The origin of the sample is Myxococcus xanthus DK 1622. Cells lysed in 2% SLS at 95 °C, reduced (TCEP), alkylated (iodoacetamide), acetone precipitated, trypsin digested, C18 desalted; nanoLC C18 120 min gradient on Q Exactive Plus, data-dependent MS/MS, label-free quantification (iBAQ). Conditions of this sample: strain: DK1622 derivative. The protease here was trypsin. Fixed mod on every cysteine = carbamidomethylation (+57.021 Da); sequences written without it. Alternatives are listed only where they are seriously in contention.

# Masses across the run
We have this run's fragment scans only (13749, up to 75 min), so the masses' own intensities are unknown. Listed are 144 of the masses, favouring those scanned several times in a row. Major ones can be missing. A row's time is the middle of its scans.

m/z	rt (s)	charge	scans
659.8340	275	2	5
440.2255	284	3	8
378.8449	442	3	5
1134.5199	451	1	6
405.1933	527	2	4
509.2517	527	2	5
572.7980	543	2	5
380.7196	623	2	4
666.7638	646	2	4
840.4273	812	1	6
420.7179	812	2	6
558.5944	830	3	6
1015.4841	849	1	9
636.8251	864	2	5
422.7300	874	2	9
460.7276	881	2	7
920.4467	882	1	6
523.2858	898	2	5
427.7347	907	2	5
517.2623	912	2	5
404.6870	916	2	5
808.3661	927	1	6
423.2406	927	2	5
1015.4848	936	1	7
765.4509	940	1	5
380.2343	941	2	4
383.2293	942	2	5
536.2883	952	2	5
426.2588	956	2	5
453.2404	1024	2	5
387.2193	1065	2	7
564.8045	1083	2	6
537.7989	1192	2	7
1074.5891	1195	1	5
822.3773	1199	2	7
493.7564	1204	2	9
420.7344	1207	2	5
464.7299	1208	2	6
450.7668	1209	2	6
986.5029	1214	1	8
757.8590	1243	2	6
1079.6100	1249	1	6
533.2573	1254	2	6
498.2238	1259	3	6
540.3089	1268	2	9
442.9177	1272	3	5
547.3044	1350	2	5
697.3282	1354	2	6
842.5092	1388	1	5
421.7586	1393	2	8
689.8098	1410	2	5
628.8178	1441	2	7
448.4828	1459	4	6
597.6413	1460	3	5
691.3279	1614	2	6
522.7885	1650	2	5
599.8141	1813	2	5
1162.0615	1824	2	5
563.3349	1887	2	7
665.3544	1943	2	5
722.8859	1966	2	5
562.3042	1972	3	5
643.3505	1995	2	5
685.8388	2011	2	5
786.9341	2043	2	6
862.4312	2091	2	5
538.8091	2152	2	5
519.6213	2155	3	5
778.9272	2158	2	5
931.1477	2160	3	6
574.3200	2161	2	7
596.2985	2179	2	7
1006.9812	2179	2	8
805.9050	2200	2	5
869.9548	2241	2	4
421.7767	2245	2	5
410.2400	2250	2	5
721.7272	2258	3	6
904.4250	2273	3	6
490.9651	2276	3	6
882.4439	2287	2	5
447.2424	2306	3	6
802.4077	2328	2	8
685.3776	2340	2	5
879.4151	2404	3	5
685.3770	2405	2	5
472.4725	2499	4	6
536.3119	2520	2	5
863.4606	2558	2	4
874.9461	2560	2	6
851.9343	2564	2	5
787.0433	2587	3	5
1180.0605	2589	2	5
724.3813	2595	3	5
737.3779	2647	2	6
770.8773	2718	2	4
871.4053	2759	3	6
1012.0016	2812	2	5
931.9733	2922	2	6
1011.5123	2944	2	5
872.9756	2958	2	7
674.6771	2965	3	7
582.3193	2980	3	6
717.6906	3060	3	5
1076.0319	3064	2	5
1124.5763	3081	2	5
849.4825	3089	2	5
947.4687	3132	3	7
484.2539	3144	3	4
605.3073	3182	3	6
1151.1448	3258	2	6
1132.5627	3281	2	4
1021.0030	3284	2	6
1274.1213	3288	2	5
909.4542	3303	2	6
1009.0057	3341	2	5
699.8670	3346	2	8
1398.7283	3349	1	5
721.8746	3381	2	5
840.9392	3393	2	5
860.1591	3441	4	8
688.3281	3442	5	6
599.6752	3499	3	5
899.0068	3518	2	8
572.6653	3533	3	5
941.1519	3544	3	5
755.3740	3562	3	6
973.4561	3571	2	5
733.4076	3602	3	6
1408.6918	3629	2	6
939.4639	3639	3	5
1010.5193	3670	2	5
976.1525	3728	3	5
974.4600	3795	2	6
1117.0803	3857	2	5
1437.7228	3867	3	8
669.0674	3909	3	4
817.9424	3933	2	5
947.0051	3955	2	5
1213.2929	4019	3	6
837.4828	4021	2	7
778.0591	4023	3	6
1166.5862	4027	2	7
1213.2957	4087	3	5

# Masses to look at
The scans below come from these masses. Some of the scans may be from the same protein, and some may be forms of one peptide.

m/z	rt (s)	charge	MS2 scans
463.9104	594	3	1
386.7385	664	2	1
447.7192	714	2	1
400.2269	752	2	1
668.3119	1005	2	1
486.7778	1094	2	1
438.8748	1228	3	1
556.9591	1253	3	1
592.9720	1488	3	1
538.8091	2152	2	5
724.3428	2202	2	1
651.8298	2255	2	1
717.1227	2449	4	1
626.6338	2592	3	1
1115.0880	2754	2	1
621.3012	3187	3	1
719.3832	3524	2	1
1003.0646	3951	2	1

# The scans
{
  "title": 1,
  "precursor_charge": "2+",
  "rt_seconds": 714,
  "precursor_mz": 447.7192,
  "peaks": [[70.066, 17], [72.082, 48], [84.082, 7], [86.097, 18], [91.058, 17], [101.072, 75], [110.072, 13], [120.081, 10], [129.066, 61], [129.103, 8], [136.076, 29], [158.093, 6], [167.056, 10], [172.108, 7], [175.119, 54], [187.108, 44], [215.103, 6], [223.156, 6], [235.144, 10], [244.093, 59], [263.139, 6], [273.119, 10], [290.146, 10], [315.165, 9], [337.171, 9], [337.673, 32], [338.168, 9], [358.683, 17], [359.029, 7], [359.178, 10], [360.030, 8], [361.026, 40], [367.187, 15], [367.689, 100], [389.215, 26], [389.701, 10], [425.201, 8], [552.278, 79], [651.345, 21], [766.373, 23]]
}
Proposed peptide: GADVYVDR - 0.99
Protein: TonB-dependent receptor (MXAN_0518, Q1DEY6)
Identified fragments: y1 = 175.119 | y2 = 290.146 | y3 = 389.215 | y4 = 552.278 | y5 = 651.345 | y6 = 766.373 | b2 = 129.066 | b3 = 244.093 | y1-NH3 = 158.093 | y2-NH3 = 273.119 | a2 = 101.072 | DV-CO internal = 187.108 | DV internal = 215.103 | VY-CO internal = 235.144 | VY internal = 263.139 | imm V = 72.082 | imm Y = 136.076

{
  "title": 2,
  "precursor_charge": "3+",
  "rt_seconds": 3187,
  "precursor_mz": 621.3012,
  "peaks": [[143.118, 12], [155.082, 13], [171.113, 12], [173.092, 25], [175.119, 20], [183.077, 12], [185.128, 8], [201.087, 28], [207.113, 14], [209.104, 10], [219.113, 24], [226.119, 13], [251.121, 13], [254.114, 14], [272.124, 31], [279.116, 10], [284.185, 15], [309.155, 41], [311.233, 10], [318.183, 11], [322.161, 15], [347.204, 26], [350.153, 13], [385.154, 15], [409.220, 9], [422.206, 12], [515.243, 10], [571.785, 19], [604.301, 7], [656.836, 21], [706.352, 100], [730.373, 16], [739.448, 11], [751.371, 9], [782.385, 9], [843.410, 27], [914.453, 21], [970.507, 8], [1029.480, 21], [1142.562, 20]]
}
Proposed peptide: EAAMFAVLDAHPFDATR - 0.99
Protein: Uncharacterized protein (MXAN_0910, Q1DDV2)
Identified fragments: y1 = 175.119 | y3 = 347.204 | y6 = 706.352 | y7 = 843.410 | y7++ = 422.206 | y8 = 914.453 | y9 = 1029.480 | y9++ = 515.243 | y10 = 1142.562 | y10++ = 571.785 | y12++ = 656.836 | y13++ = 730.373 | b2 = 201.087 | b3 = 272.124 | b2-H2O = 183.077 | b3-H2O = 254.114 | b4-H2O = 385.154 | a2 = 173.092 | AV-CO internal = 143.118 | AV internal = 171.113 | AH internal = 209.104 | FA internal = 219.113 | MF-CO internal = 251.121 | MF internal = 279.116 | FAV internal = 318.183 | AMF internal = 350.153

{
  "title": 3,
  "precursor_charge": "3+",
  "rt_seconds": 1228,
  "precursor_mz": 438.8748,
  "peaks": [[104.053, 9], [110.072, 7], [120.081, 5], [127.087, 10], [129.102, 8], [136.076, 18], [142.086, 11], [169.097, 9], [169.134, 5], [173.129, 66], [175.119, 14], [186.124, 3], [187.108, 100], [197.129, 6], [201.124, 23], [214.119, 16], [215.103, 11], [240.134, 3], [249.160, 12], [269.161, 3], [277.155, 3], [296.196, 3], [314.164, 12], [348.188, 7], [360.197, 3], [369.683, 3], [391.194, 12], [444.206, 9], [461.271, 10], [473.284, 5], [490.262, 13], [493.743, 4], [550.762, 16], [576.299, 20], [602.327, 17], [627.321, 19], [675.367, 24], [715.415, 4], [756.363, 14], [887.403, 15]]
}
Proposed peptide: DVGGVMEHVSER - 0.99
Protein: Uncharacterized protein (MXAN_2522, Q1D9D2)
Identified fragments: y1 = 175.119 | y3 = 391.194 | y4 = 490.262 | y5 = 627.321 | y5++ = 314.164 | y6 = 756.363 | y7 = 887.403 | y7++ = 444.206 | y8++ = 493.743 | y10++ = 550.762 | b2 = 215.103 | y6-H2O++ = 369.683 | a2 = 187.108 | VGG internal = 214.119 | imm M = 104.053 | imm H = 110.072
Likely interfering peptide: YLELGQR, charge 2, m/z 439.74; its peaks: b2 = 277.155 | y3 = 360.197 | y4 = 473.284 | b5 = 576.299 | y5 = 602.327 | y6 = 715.415

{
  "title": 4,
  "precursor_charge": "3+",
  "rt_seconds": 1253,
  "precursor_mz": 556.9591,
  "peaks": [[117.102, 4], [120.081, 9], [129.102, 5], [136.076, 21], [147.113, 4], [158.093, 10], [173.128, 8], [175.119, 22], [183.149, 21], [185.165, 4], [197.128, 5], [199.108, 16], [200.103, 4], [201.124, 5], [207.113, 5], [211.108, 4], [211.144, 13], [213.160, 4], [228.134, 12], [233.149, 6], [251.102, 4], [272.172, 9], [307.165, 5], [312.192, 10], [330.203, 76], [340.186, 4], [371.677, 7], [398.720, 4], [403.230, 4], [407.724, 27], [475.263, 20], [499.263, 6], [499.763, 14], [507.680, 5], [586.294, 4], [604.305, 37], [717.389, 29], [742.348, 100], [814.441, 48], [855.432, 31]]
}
Proposed peptide: VRQDAGDLPLETQAR - 0.99
Protein: TonB-dependent receptor (MXAN_0518, Q1DEY6)
Identified fragments: y1 = 175.119 | y4 = 475.263 | y5 = 604.305 | y6 = 717.389 | y7 = 814.441 | y7++ = 407.724 | b4 = 499.263 | b7 = 742.348 | b7++ = 371.677 | b8 = 855.432 | y1-NH3 = 158.093 | y5-H2O = 586.294 | y7-H2O++ = 398.720 | b2-NH3++ = 120.081 | LP-CO internal = 183.149 | QA internal = 200.103 | LP internal = 211.144 | PLE internal = 340.186

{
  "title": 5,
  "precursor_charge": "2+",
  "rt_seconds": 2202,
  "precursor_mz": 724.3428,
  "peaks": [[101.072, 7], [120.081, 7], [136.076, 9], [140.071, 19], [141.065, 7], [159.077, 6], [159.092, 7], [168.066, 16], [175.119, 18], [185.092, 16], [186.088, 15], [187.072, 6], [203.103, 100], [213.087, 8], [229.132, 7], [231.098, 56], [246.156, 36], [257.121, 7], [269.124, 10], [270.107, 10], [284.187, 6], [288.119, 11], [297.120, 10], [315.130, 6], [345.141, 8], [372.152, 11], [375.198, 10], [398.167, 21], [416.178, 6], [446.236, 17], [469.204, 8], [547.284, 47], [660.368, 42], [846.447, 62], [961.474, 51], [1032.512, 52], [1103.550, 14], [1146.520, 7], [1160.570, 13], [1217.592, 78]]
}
Proposed peptide: TEGGAADWLTAEAR - 0.99
Protein: TonB-dependent receptor (MXAN_0518, Q1DEY6)
Identified fragments: y1 = 175.119 | y2 = 246.156 | y3 = 375.198 | y4 = 446.236 | y5 = 547.284 | y6 = 660.368 | y7 = 846.447 | y8 = 961.474 | y9 = 1032.512 | y10 = 1103.550 | y11 = 1160.570 | y12 = 1217.592 | b2 = 231.098 | b3 = 288.119 | b4 = 345.141 | b5 = 416.178 | y2-NH3 = 229.132 | b2-H2O = 213.087 | b3-H2O = 270.107 | b5-H2O = 398.167 | b6-H2O = 469.204 | a2 = 203.103 | EG-CO internal = 159.077 | GGA internal = 186.088 | EG internal = 187.072 | EGGA internal = 315.130 | imm W = 159.092

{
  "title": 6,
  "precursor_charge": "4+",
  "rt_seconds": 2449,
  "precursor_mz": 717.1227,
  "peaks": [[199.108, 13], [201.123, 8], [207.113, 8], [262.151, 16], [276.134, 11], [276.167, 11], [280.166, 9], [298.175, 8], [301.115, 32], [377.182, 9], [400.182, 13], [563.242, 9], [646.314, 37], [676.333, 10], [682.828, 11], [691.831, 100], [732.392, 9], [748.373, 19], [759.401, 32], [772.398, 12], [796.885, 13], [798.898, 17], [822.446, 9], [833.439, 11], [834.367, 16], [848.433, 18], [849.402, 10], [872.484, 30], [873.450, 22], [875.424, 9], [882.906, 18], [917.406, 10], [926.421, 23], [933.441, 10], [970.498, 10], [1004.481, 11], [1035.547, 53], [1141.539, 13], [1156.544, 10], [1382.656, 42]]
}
Proposed peptide: VDGKPAGFTPTVVTLPEGEHTLEVESR - 0.90
Protein: TonB-dependent receptor (MXAN_0518, Q1DEY6)
Identified fragments: y2 = 262.151 | y6 = 732.392 | y7 = 833.439 | y12 = 1382.656 | y12++ = 691.831 | y13++ = 748.373 | y14++ = 798.898 | y15++ = 848.433 | b8 = 772.398 | b9 = 873.450 | b10 = 970.498 | y12-H2O++ = 682.828 | TP internal = 199.108 | TV internal = 201.123 | AGF internal = 276.134 | PTV-H2O internal = 280.166 | PTV internal = 298.175 | AGFT internal = 377.182

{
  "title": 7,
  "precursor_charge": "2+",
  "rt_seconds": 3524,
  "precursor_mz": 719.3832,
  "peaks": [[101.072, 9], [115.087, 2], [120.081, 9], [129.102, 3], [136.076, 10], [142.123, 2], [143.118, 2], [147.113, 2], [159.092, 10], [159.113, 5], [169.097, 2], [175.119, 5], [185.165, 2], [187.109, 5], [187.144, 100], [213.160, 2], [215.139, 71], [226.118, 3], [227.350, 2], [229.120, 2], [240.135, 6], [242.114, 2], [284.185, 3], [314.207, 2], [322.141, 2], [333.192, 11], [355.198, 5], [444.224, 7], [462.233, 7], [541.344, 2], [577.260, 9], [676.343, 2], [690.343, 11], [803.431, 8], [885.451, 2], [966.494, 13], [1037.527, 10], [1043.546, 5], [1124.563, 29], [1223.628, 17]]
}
Proposed peptide: TLVSAYLLDEWK - 0.99
Protein: TonB-dependent receptor (MXAN_0518, Q1DEY6)
Identified fragments: y1 = 147.113 | y2 = 333.192 | y3 = 462.233 | y4 = 577.260 | y5 = 690.343 | y6 = 803.431 | y7 = 966.494 | y8 = 1037.527 | y9 = 1124.563 | y10 = 1223.628 | b2 = 215.139 | b3 = 314.207 | y1-H2O = 129.102 | y3-H2O = 444.224 | a2 = 187.144 | VS-CO internal = 159.113 | VS-H2O internal = 169.097 | LV-CO internal = 185.165 | VS internal = 187.109 | LV internal = 213.160 | LD internal = 229.120 | SAY internal = 322.141 | imm Y = 136.076 | imm W = 159.092

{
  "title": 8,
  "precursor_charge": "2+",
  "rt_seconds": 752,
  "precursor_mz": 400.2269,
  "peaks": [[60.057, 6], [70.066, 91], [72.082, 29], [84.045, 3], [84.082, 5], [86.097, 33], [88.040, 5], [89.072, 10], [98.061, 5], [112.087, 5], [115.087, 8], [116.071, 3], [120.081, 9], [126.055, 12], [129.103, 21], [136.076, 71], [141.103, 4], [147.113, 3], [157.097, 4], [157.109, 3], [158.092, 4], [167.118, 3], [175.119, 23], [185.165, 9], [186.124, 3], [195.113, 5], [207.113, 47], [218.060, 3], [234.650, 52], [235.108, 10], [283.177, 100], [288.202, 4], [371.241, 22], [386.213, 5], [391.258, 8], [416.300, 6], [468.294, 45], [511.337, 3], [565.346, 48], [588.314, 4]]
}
Proposed peptide: YAPPPVR - 0.95
Protein: TonB-dependent receptor (MXAN_0518, Q1DEY6)
Identified fragments: y1 = 175.119 | y3 = 371.241 | y4 = 468.294 | y4++ = 234.650 | y5 = 565.346 | y5++ = 283.177 | b2 = 235.108 | y1-H2O = 157.109 | y1-NH3 = 158.092 | a2 = 207.113 | PP-CO internal = 167.118 | PP internal = 195.113 | imm P = 70.066 | imm V = 72.082 | imm R-NH3 = 112.087 | imm Y = 136.076

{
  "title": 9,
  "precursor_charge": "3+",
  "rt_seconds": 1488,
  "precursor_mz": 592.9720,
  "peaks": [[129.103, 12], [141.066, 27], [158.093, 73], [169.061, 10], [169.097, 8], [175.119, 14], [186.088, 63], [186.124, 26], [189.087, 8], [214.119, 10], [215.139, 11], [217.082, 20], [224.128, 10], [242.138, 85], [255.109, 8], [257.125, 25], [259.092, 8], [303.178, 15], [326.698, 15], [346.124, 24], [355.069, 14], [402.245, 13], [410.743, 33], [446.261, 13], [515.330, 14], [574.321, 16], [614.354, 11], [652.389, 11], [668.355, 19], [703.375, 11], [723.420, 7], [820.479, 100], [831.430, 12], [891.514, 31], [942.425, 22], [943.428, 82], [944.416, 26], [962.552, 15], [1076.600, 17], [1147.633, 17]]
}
Proposed peptide: NASEEVANAAPAHLVAGR - 0.99
Protein: TonB-dependent receptor (MXAN_0518, Q1DEY6)
Identified fragments: y1 = 175.119 | y3 = 303.178 | y4 = 402.245 | y5 = 515.330 | y6 = 652.389 | y6++ = 326.698 | y7 = 723.420 | y8 = 820.479 | y8++ = 410.743 | y9 = 891.514 | y9++ = 446.261 | y10 = 962.552 | y11 = 1076.600 | y12 = 1147.633 | y12++ = 574.321 | b2 = 186.088 | b2-NH3 = 169.061 | b3-H2O = 255.109 | a2 = 158.093 | AP internal = 169.097 | SE-CO internal = 189.087 | SE internal = 217.082 | ANA internal = 257.125 | EE internal = 259.092 | SEE internal = 346.124

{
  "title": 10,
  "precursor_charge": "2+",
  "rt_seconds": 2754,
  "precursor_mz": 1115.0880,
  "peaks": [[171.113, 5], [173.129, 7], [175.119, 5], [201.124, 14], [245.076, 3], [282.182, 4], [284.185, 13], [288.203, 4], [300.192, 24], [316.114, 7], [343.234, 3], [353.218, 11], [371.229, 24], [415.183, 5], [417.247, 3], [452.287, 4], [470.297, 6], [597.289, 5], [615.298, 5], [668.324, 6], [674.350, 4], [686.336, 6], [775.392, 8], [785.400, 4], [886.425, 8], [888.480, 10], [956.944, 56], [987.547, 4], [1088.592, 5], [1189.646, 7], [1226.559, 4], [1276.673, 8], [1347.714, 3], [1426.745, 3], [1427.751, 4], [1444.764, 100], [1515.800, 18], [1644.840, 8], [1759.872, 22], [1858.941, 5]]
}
Proposed peptide: SLVAVDEAPASTTVLTQEELR - 0.99
Protein: TonB-dependent receptor (MXAN_0518, Q1DEY6)
Identified fragments: y1 = 175.119 | y2 = 288.203 | y3 = 417.247 | y5 = 674.350 | y6 = 775.392 | y7 = 888.480 | y8 = 987.547 | y9 = 1088.592 | y10 = 1189.646 | y11 = 1276.673 | y12 = 1347.714 | y13 = 1444.764 | y14 = 1515.800 | y15 = 1644.840 | y16 = 1759.872 | y17 = 1858.941 | b2 = 201.124 | b3 = 300.192 | b4 = 371.229 | b5 = 470.297 | b8 = 785.400 | y13-H2O = 1426.745 | b3-H2O = 282.182 | b4-H2O = 353.218 | b5-H2O = 452.287 | a2 = 173.129 | a4 = 343.234 | VA internal = 171.113 | DE internal = 245.076 | DEA internal = 316.114 | AVDE internal = 415.183 | y13-H2O isotope = 1427.751

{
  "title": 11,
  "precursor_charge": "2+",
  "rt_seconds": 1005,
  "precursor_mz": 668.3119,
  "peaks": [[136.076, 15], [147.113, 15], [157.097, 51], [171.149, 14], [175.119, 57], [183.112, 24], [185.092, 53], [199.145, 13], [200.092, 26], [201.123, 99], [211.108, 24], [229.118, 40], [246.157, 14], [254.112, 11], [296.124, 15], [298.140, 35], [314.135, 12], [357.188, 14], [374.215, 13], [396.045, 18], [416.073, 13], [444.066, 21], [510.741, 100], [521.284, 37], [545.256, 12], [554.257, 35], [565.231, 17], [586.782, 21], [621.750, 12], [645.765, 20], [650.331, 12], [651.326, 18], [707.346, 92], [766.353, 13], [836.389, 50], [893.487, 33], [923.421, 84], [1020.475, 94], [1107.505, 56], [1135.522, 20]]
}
Proposed peptide: EVSPSEGEFQAR - 0.99
Protein: Uncharacterized protein (MXAN_2522, Q1D9D2)
Identified fragments: y1 = 175.119 | y2 = 246.157 | y3 = 374.215 | y4 = 521.284 | y5 = 650.331 | y6 = 707.346 | y7 = 836.389 | y8 = 923.421 | y9 = 1020.475 | y9++ = 510.741 | y10 = 1107.505 | y10++ = 554.257 | b2 = 229.118 | y3-NH3 = 357.188 | y10-H2O++ = 545.256 | b2-H2O = 211.108 | b3-H2O = 298.140 | a2 = 201.123 | SP-CO internal = 157.097 | SP internal = 185.092 | PSE-H2O internal = 296.124 | PSE internal = 314.135

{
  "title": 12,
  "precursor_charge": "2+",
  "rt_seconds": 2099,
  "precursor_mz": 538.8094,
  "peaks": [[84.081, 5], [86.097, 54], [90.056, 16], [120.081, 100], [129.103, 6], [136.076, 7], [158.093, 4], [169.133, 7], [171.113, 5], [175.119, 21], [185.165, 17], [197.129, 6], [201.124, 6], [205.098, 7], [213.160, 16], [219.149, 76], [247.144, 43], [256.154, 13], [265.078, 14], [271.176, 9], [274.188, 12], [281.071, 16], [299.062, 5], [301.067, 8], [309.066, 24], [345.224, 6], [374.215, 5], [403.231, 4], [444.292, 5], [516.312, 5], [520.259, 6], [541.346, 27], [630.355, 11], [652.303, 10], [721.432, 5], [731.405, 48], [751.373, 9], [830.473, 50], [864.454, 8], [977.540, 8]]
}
Proposed peptide: VFVTNLEVR - 0.99
Protein: Uncharacterized protein (MXAN_2522, Q1D9D2)
Identified fragments: y1 = 175.119 | y2 = 274.188 | y3 = 403.231 | y4 = 516.312 | y5 = 630.355 | y6 = 731.405 | y7 = 830.473 | y8 = 977.540 | b2 = 247.144 | y1-NH3 = 158.093 | a2 = 219.149 | VT internal = 201.124 | imm L/I = 86.097 | imm F = 120.081

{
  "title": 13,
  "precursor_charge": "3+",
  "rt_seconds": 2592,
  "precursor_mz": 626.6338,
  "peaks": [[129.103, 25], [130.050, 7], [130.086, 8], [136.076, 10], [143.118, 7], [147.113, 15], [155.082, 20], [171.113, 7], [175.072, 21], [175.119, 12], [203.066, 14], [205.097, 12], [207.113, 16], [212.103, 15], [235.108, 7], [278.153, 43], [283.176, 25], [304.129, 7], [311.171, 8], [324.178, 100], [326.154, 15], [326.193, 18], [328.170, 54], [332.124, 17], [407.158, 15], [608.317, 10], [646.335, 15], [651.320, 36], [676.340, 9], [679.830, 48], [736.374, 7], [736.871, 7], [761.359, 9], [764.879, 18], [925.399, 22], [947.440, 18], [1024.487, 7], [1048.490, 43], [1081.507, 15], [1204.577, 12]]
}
Proposed peptide: DSFGLGPGVTWDRPDMK - 0.99
Protein: FHA domain protein (MXAN_1361, Q1DCK5)
Identified fragments: y1 = 147.113 | y2 = 278.153 | y5 = 646.335 | y6 = 761.359 | y7 = 947.440 | y8 = 1048.490 | y10 = 1204.577 | y11++ = 651.320 | y12++ = 679.830 | y13++ = 736.374 | y14++ = 764.879 | b2 = 203.066 | b4 = 407.158 | y1-H2O = 129.103 | y1-NH3 = 130.086 | b3-H2O = 332.124 | a2 = 175.072 | GL-CO internal = 143.118 | GP internal = 155.082 | GL internal = 171.113 | FG internal = 205.097 | SF-CO internal = 207.113 | GPG internal = 212.103 | SF internal = 235.108 | GPGV internal = 311.171 | y13++ isotope = 736.871

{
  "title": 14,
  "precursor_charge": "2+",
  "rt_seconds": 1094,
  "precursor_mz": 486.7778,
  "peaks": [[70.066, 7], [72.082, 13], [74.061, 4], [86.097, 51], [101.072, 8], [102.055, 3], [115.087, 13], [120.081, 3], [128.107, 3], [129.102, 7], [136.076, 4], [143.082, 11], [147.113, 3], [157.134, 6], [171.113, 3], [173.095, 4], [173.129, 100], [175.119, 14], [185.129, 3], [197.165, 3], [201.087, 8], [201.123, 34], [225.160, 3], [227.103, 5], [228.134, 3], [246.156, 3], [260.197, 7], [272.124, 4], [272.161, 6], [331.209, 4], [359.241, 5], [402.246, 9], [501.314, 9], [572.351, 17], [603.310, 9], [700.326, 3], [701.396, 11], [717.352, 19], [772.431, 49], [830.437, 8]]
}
Proposed peptide: TVAEAVAGVR - 0.90; alternatively SIAEAVVGAR - 0.10
The evidence is split between these peptides.
Protein: TonB-dependent receptor (MXAN_0518, Q1DEY6)
Identified fragments for the leading candidate: y1 = 175.119 | y3 = 331.209 | y4 = 402.246 | y5 = 501.314 | y6 = 572.351 | y7 = 701.396 | y8 = 772.431 | b2 = 201.123 | b3 = 272.161 | a1 = 74.061 | a2 = 173.129 | VA internal = 171.113 | AE internal = 201.087 | VAG internal = 228.134 | AEA internal = 272.124 | imm V = 72.082 | imm E = 102.055

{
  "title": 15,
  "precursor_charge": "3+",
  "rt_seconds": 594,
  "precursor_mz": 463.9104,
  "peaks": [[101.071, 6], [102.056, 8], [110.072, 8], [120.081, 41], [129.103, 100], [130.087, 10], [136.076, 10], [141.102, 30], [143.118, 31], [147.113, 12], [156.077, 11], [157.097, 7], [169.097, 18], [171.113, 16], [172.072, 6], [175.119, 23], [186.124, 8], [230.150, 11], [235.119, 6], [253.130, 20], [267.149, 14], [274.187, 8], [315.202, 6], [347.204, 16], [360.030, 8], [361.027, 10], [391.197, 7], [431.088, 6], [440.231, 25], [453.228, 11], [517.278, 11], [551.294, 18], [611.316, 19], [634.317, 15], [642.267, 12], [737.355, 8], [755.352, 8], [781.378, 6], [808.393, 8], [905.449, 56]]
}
Proposed peptide: APSTKPAGEGFATR - 0.99
Protein: Methyl-accepting chemotaxis protein (MXAN_6938, Q1CX21)
Identified fragments: y1 = 175.119 | y3 = 347.204 | y5 = 551.294 | y7 = 737.355 | y8 = 808.393 | y9 = 905.449 | y9++ = 453.228 | y10++ = 517.278 | y12++ = 611.316 | y13+++ = 440.231 | b2 = 169.097 | y5-H2O++ = 267.149 | a2 = 141.102 | TK internal = 230.150 | imm E = 102.056 | imm F = 120.081

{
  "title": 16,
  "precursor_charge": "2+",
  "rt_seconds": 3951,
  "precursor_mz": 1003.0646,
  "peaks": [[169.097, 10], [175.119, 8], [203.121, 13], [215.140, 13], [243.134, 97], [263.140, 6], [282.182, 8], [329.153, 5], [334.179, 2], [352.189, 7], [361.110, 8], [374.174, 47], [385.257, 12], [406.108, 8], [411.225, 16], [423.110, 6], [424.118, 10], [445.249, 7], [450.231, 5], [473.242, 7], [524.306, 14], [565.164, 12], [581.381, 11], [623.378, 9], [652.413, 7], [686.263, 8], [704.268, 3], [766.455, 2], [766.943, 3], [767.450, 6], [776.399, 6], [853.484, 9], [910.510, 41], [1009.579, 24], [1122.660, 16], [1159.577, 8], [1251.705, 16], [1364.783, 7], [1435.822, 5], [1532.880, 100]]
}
Proposed peptide: LEMVPALELVGSNAPVPIR - 0.99
Protein: Uncharacterized protein (MXAN_0910, Q1DDV2)
Identified fragments: y1 = 175.119 | y3 = 385.257 | y5 = 581.381 | y6 = 652.413 | y7 = 766.455 | y8 = 853.484 | y9 = 910.510 | y10 = 1009.579 | y11 = 1122.660 | y12 = 1251.705 | y13 = 1364.783 | y14 = 1435.822 | y15 = 1532.880 | y15++ = 766.943 | b2 = 243.134 | b3 = 374.174 | b4 = 473.242 | a2 = 215.140 | a4 = 445.249 | PA internal = 169.097 | PAL internal = 282.182 | PALE internal = 411.225 | PALEL internal = 524.306 | PALELV internal = 623.378

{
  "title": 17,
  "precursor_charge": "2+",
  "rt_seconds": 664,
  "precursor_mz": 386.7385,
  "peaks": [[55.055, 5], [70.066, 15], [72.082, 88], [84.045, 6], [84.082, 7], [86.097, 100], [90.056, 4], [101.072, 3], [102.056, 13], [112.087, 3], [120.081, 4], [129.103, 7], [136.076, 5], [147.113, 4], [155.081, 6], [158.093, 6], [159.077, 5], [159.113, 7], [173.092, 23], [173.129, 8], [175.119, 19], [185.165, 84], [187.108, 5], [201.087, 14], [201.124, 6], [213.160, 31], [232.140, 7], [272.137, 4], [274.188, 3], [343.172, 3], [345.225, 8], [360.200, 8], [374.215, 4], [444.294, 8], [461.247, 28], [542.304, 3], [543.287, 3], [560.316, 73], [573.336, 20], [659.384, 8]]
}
Proposed peptide: LVVTANR - 0.99
Protein: TonB-dependent receptor (MXAN_0518, Q1DEY6)
Identified fragments: y1 = 175.119 | y3 = 360.200 | y4 = 461.247 | y5 = 560.316 | y6 = 659.384 | b2 = 213.160 | y1-NH3 = 158.093 | y2-NH3 = 272.137 | y3-NH3 = 343.172 | y5-H2O = 542.304 | y5-NH3 = 543.287 | a2 = 185.165 | TA-H2O internal = 155.081 | TA internal = 173.092 | VT-CO internal = 173.129 | VT internal = 201.124 | imm V = 72.082 | imm L/I = 86.097 | imm R-NH3 = 112.087

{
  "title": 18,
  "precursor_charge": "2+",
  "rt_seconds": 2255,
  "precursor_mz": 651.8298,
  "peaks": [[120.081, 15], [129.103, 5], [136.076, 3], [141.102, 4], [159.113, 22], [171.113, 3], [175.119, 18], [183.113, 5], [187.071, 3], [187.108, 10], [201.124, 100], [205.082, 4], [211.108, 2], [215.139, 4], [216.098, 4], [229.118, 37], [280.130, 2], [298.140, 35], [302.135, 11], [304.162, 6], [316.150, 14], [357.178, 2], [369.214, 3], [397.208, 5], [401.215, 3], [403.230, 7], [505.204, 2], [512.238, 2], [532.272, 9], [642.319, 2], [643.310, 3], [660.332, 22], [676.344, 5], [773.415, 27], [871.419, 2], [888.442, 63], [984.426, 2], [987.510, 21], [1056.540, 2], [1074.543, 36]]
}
Proposed peptide: DLSVDIQEVER - 0.99
Protein: TonB-dependent receptor (MXAN_0518, Q1DEY6)
Identified fragments: y1 = 175.119 | y2 = 304.162 | y3 = 403.230 | y4 = 532.272 | y5 = 660.332 | y6 = 773.415 | y7 = 888.442 | y8 = 987.510 | y9 = 1074.543 | b2 = 229.118 | b3 = 316.150 | y5-H2O = 642.319 | y7-NH3 = 871.419 | y9-H2O = 1056.540 | b2-H2O = 211.108 | b3-H2O = 298.140 | b4-H2O = 397.208 | b5-H2O = 512.238 | a2 = 201.124 | SV-CO internal = 159.113 | SV internal = 187.108 | SVD internal = 302.135 | DIQ internal = 357.178

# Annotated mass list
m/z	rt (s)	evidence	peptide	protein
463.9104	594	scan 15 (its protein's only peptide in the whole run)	APSTKPAGEGFATR	Methyl-accepting chemotaxis protein (Q1CX21) (rests on one peptide)
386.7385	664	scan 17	LVVTANR	TonB-dependent receptor (Q1DEY6)
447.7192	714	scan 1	GADVYVDR	TonB-dependent receptor (Q1DEY6)
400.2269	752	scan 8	YAPPPVR	TonB-dependent receptor (Q1DEY6)
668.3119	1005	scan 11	EVSPSEGEFQAR	Uncharacterized protein (Q1D9D2)
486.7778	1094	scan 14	TVAEAVAGVR	TonB-dependent receptor (Q1DEY6)
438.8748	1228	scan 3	DVGGVMEHVSER	Uncharacterized protein (Q1D9D2)
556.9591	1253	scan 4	VRQDAGDLPLETQAR	TonB-dependent receptor (Q1DEY6)
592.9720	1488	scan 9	NASEEVANAAPAHLVAGR	TonB-dependent receptor (Q1DEY6)
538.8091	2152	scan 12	VFVTNLEVR	Uncharacterized protein (Q1D9D2)
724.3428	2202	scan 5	TEGGAADWLTAEAR	TonB-dependent receptor (Q1DEY6)
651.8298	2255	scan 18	DLSVDIQEVER	TonB-dependent receptor (Q1DEY6)
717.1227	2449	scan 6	VDGKPAGFTPTVVTLPEGEHTLEVESR	TonB-dependent receptor (Q1DEY6)
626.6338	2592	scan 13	DSFGLGPGVTWDRPDMK	FHA domain protein (Q1DCK5)
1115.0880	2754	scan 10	SLVAVDEAPASTTVLTQEELR	TonB-dependent receptor (Q1DEY6)
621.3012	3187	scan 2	EAAMFAVLDAHPFDATR	Uncharacterized protein (Q1DDV2)
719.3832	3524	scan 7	TLVSAYLLDEWK	TonB-dependent receptor (Q1DEY6)
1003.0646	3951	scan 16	LEMVPALELVGSNAPVPIR	Uncharacterized protein (Q1DDV2)

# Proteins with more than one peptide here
- Scans 1, 4, 5, 6, 7, 8, 9, 10, 14, 17 and 18: 11 peptides of TonB-dependent receptor (MXAN_0518, Q1DEY6). These scans cover residues 137-144, 275-281, 288-314, 339-345, 350-370, 376-385, 435-445, 627-640, 663-689 and 851-868 of its 958 residues.
- Scans 2 and 16: 2 peptides of Uncharacterized protein (MXAN_0910, Q1DDV2). These scans cover residues 134-150 and 199-217 of its 507 residues.
- Scans 3, 11 and 12: 3 peptides of Uncharacterized protein (MXAN_2522, Q1D9D2). These scans cover residues 56-67 and 97-117 of its 170 residues.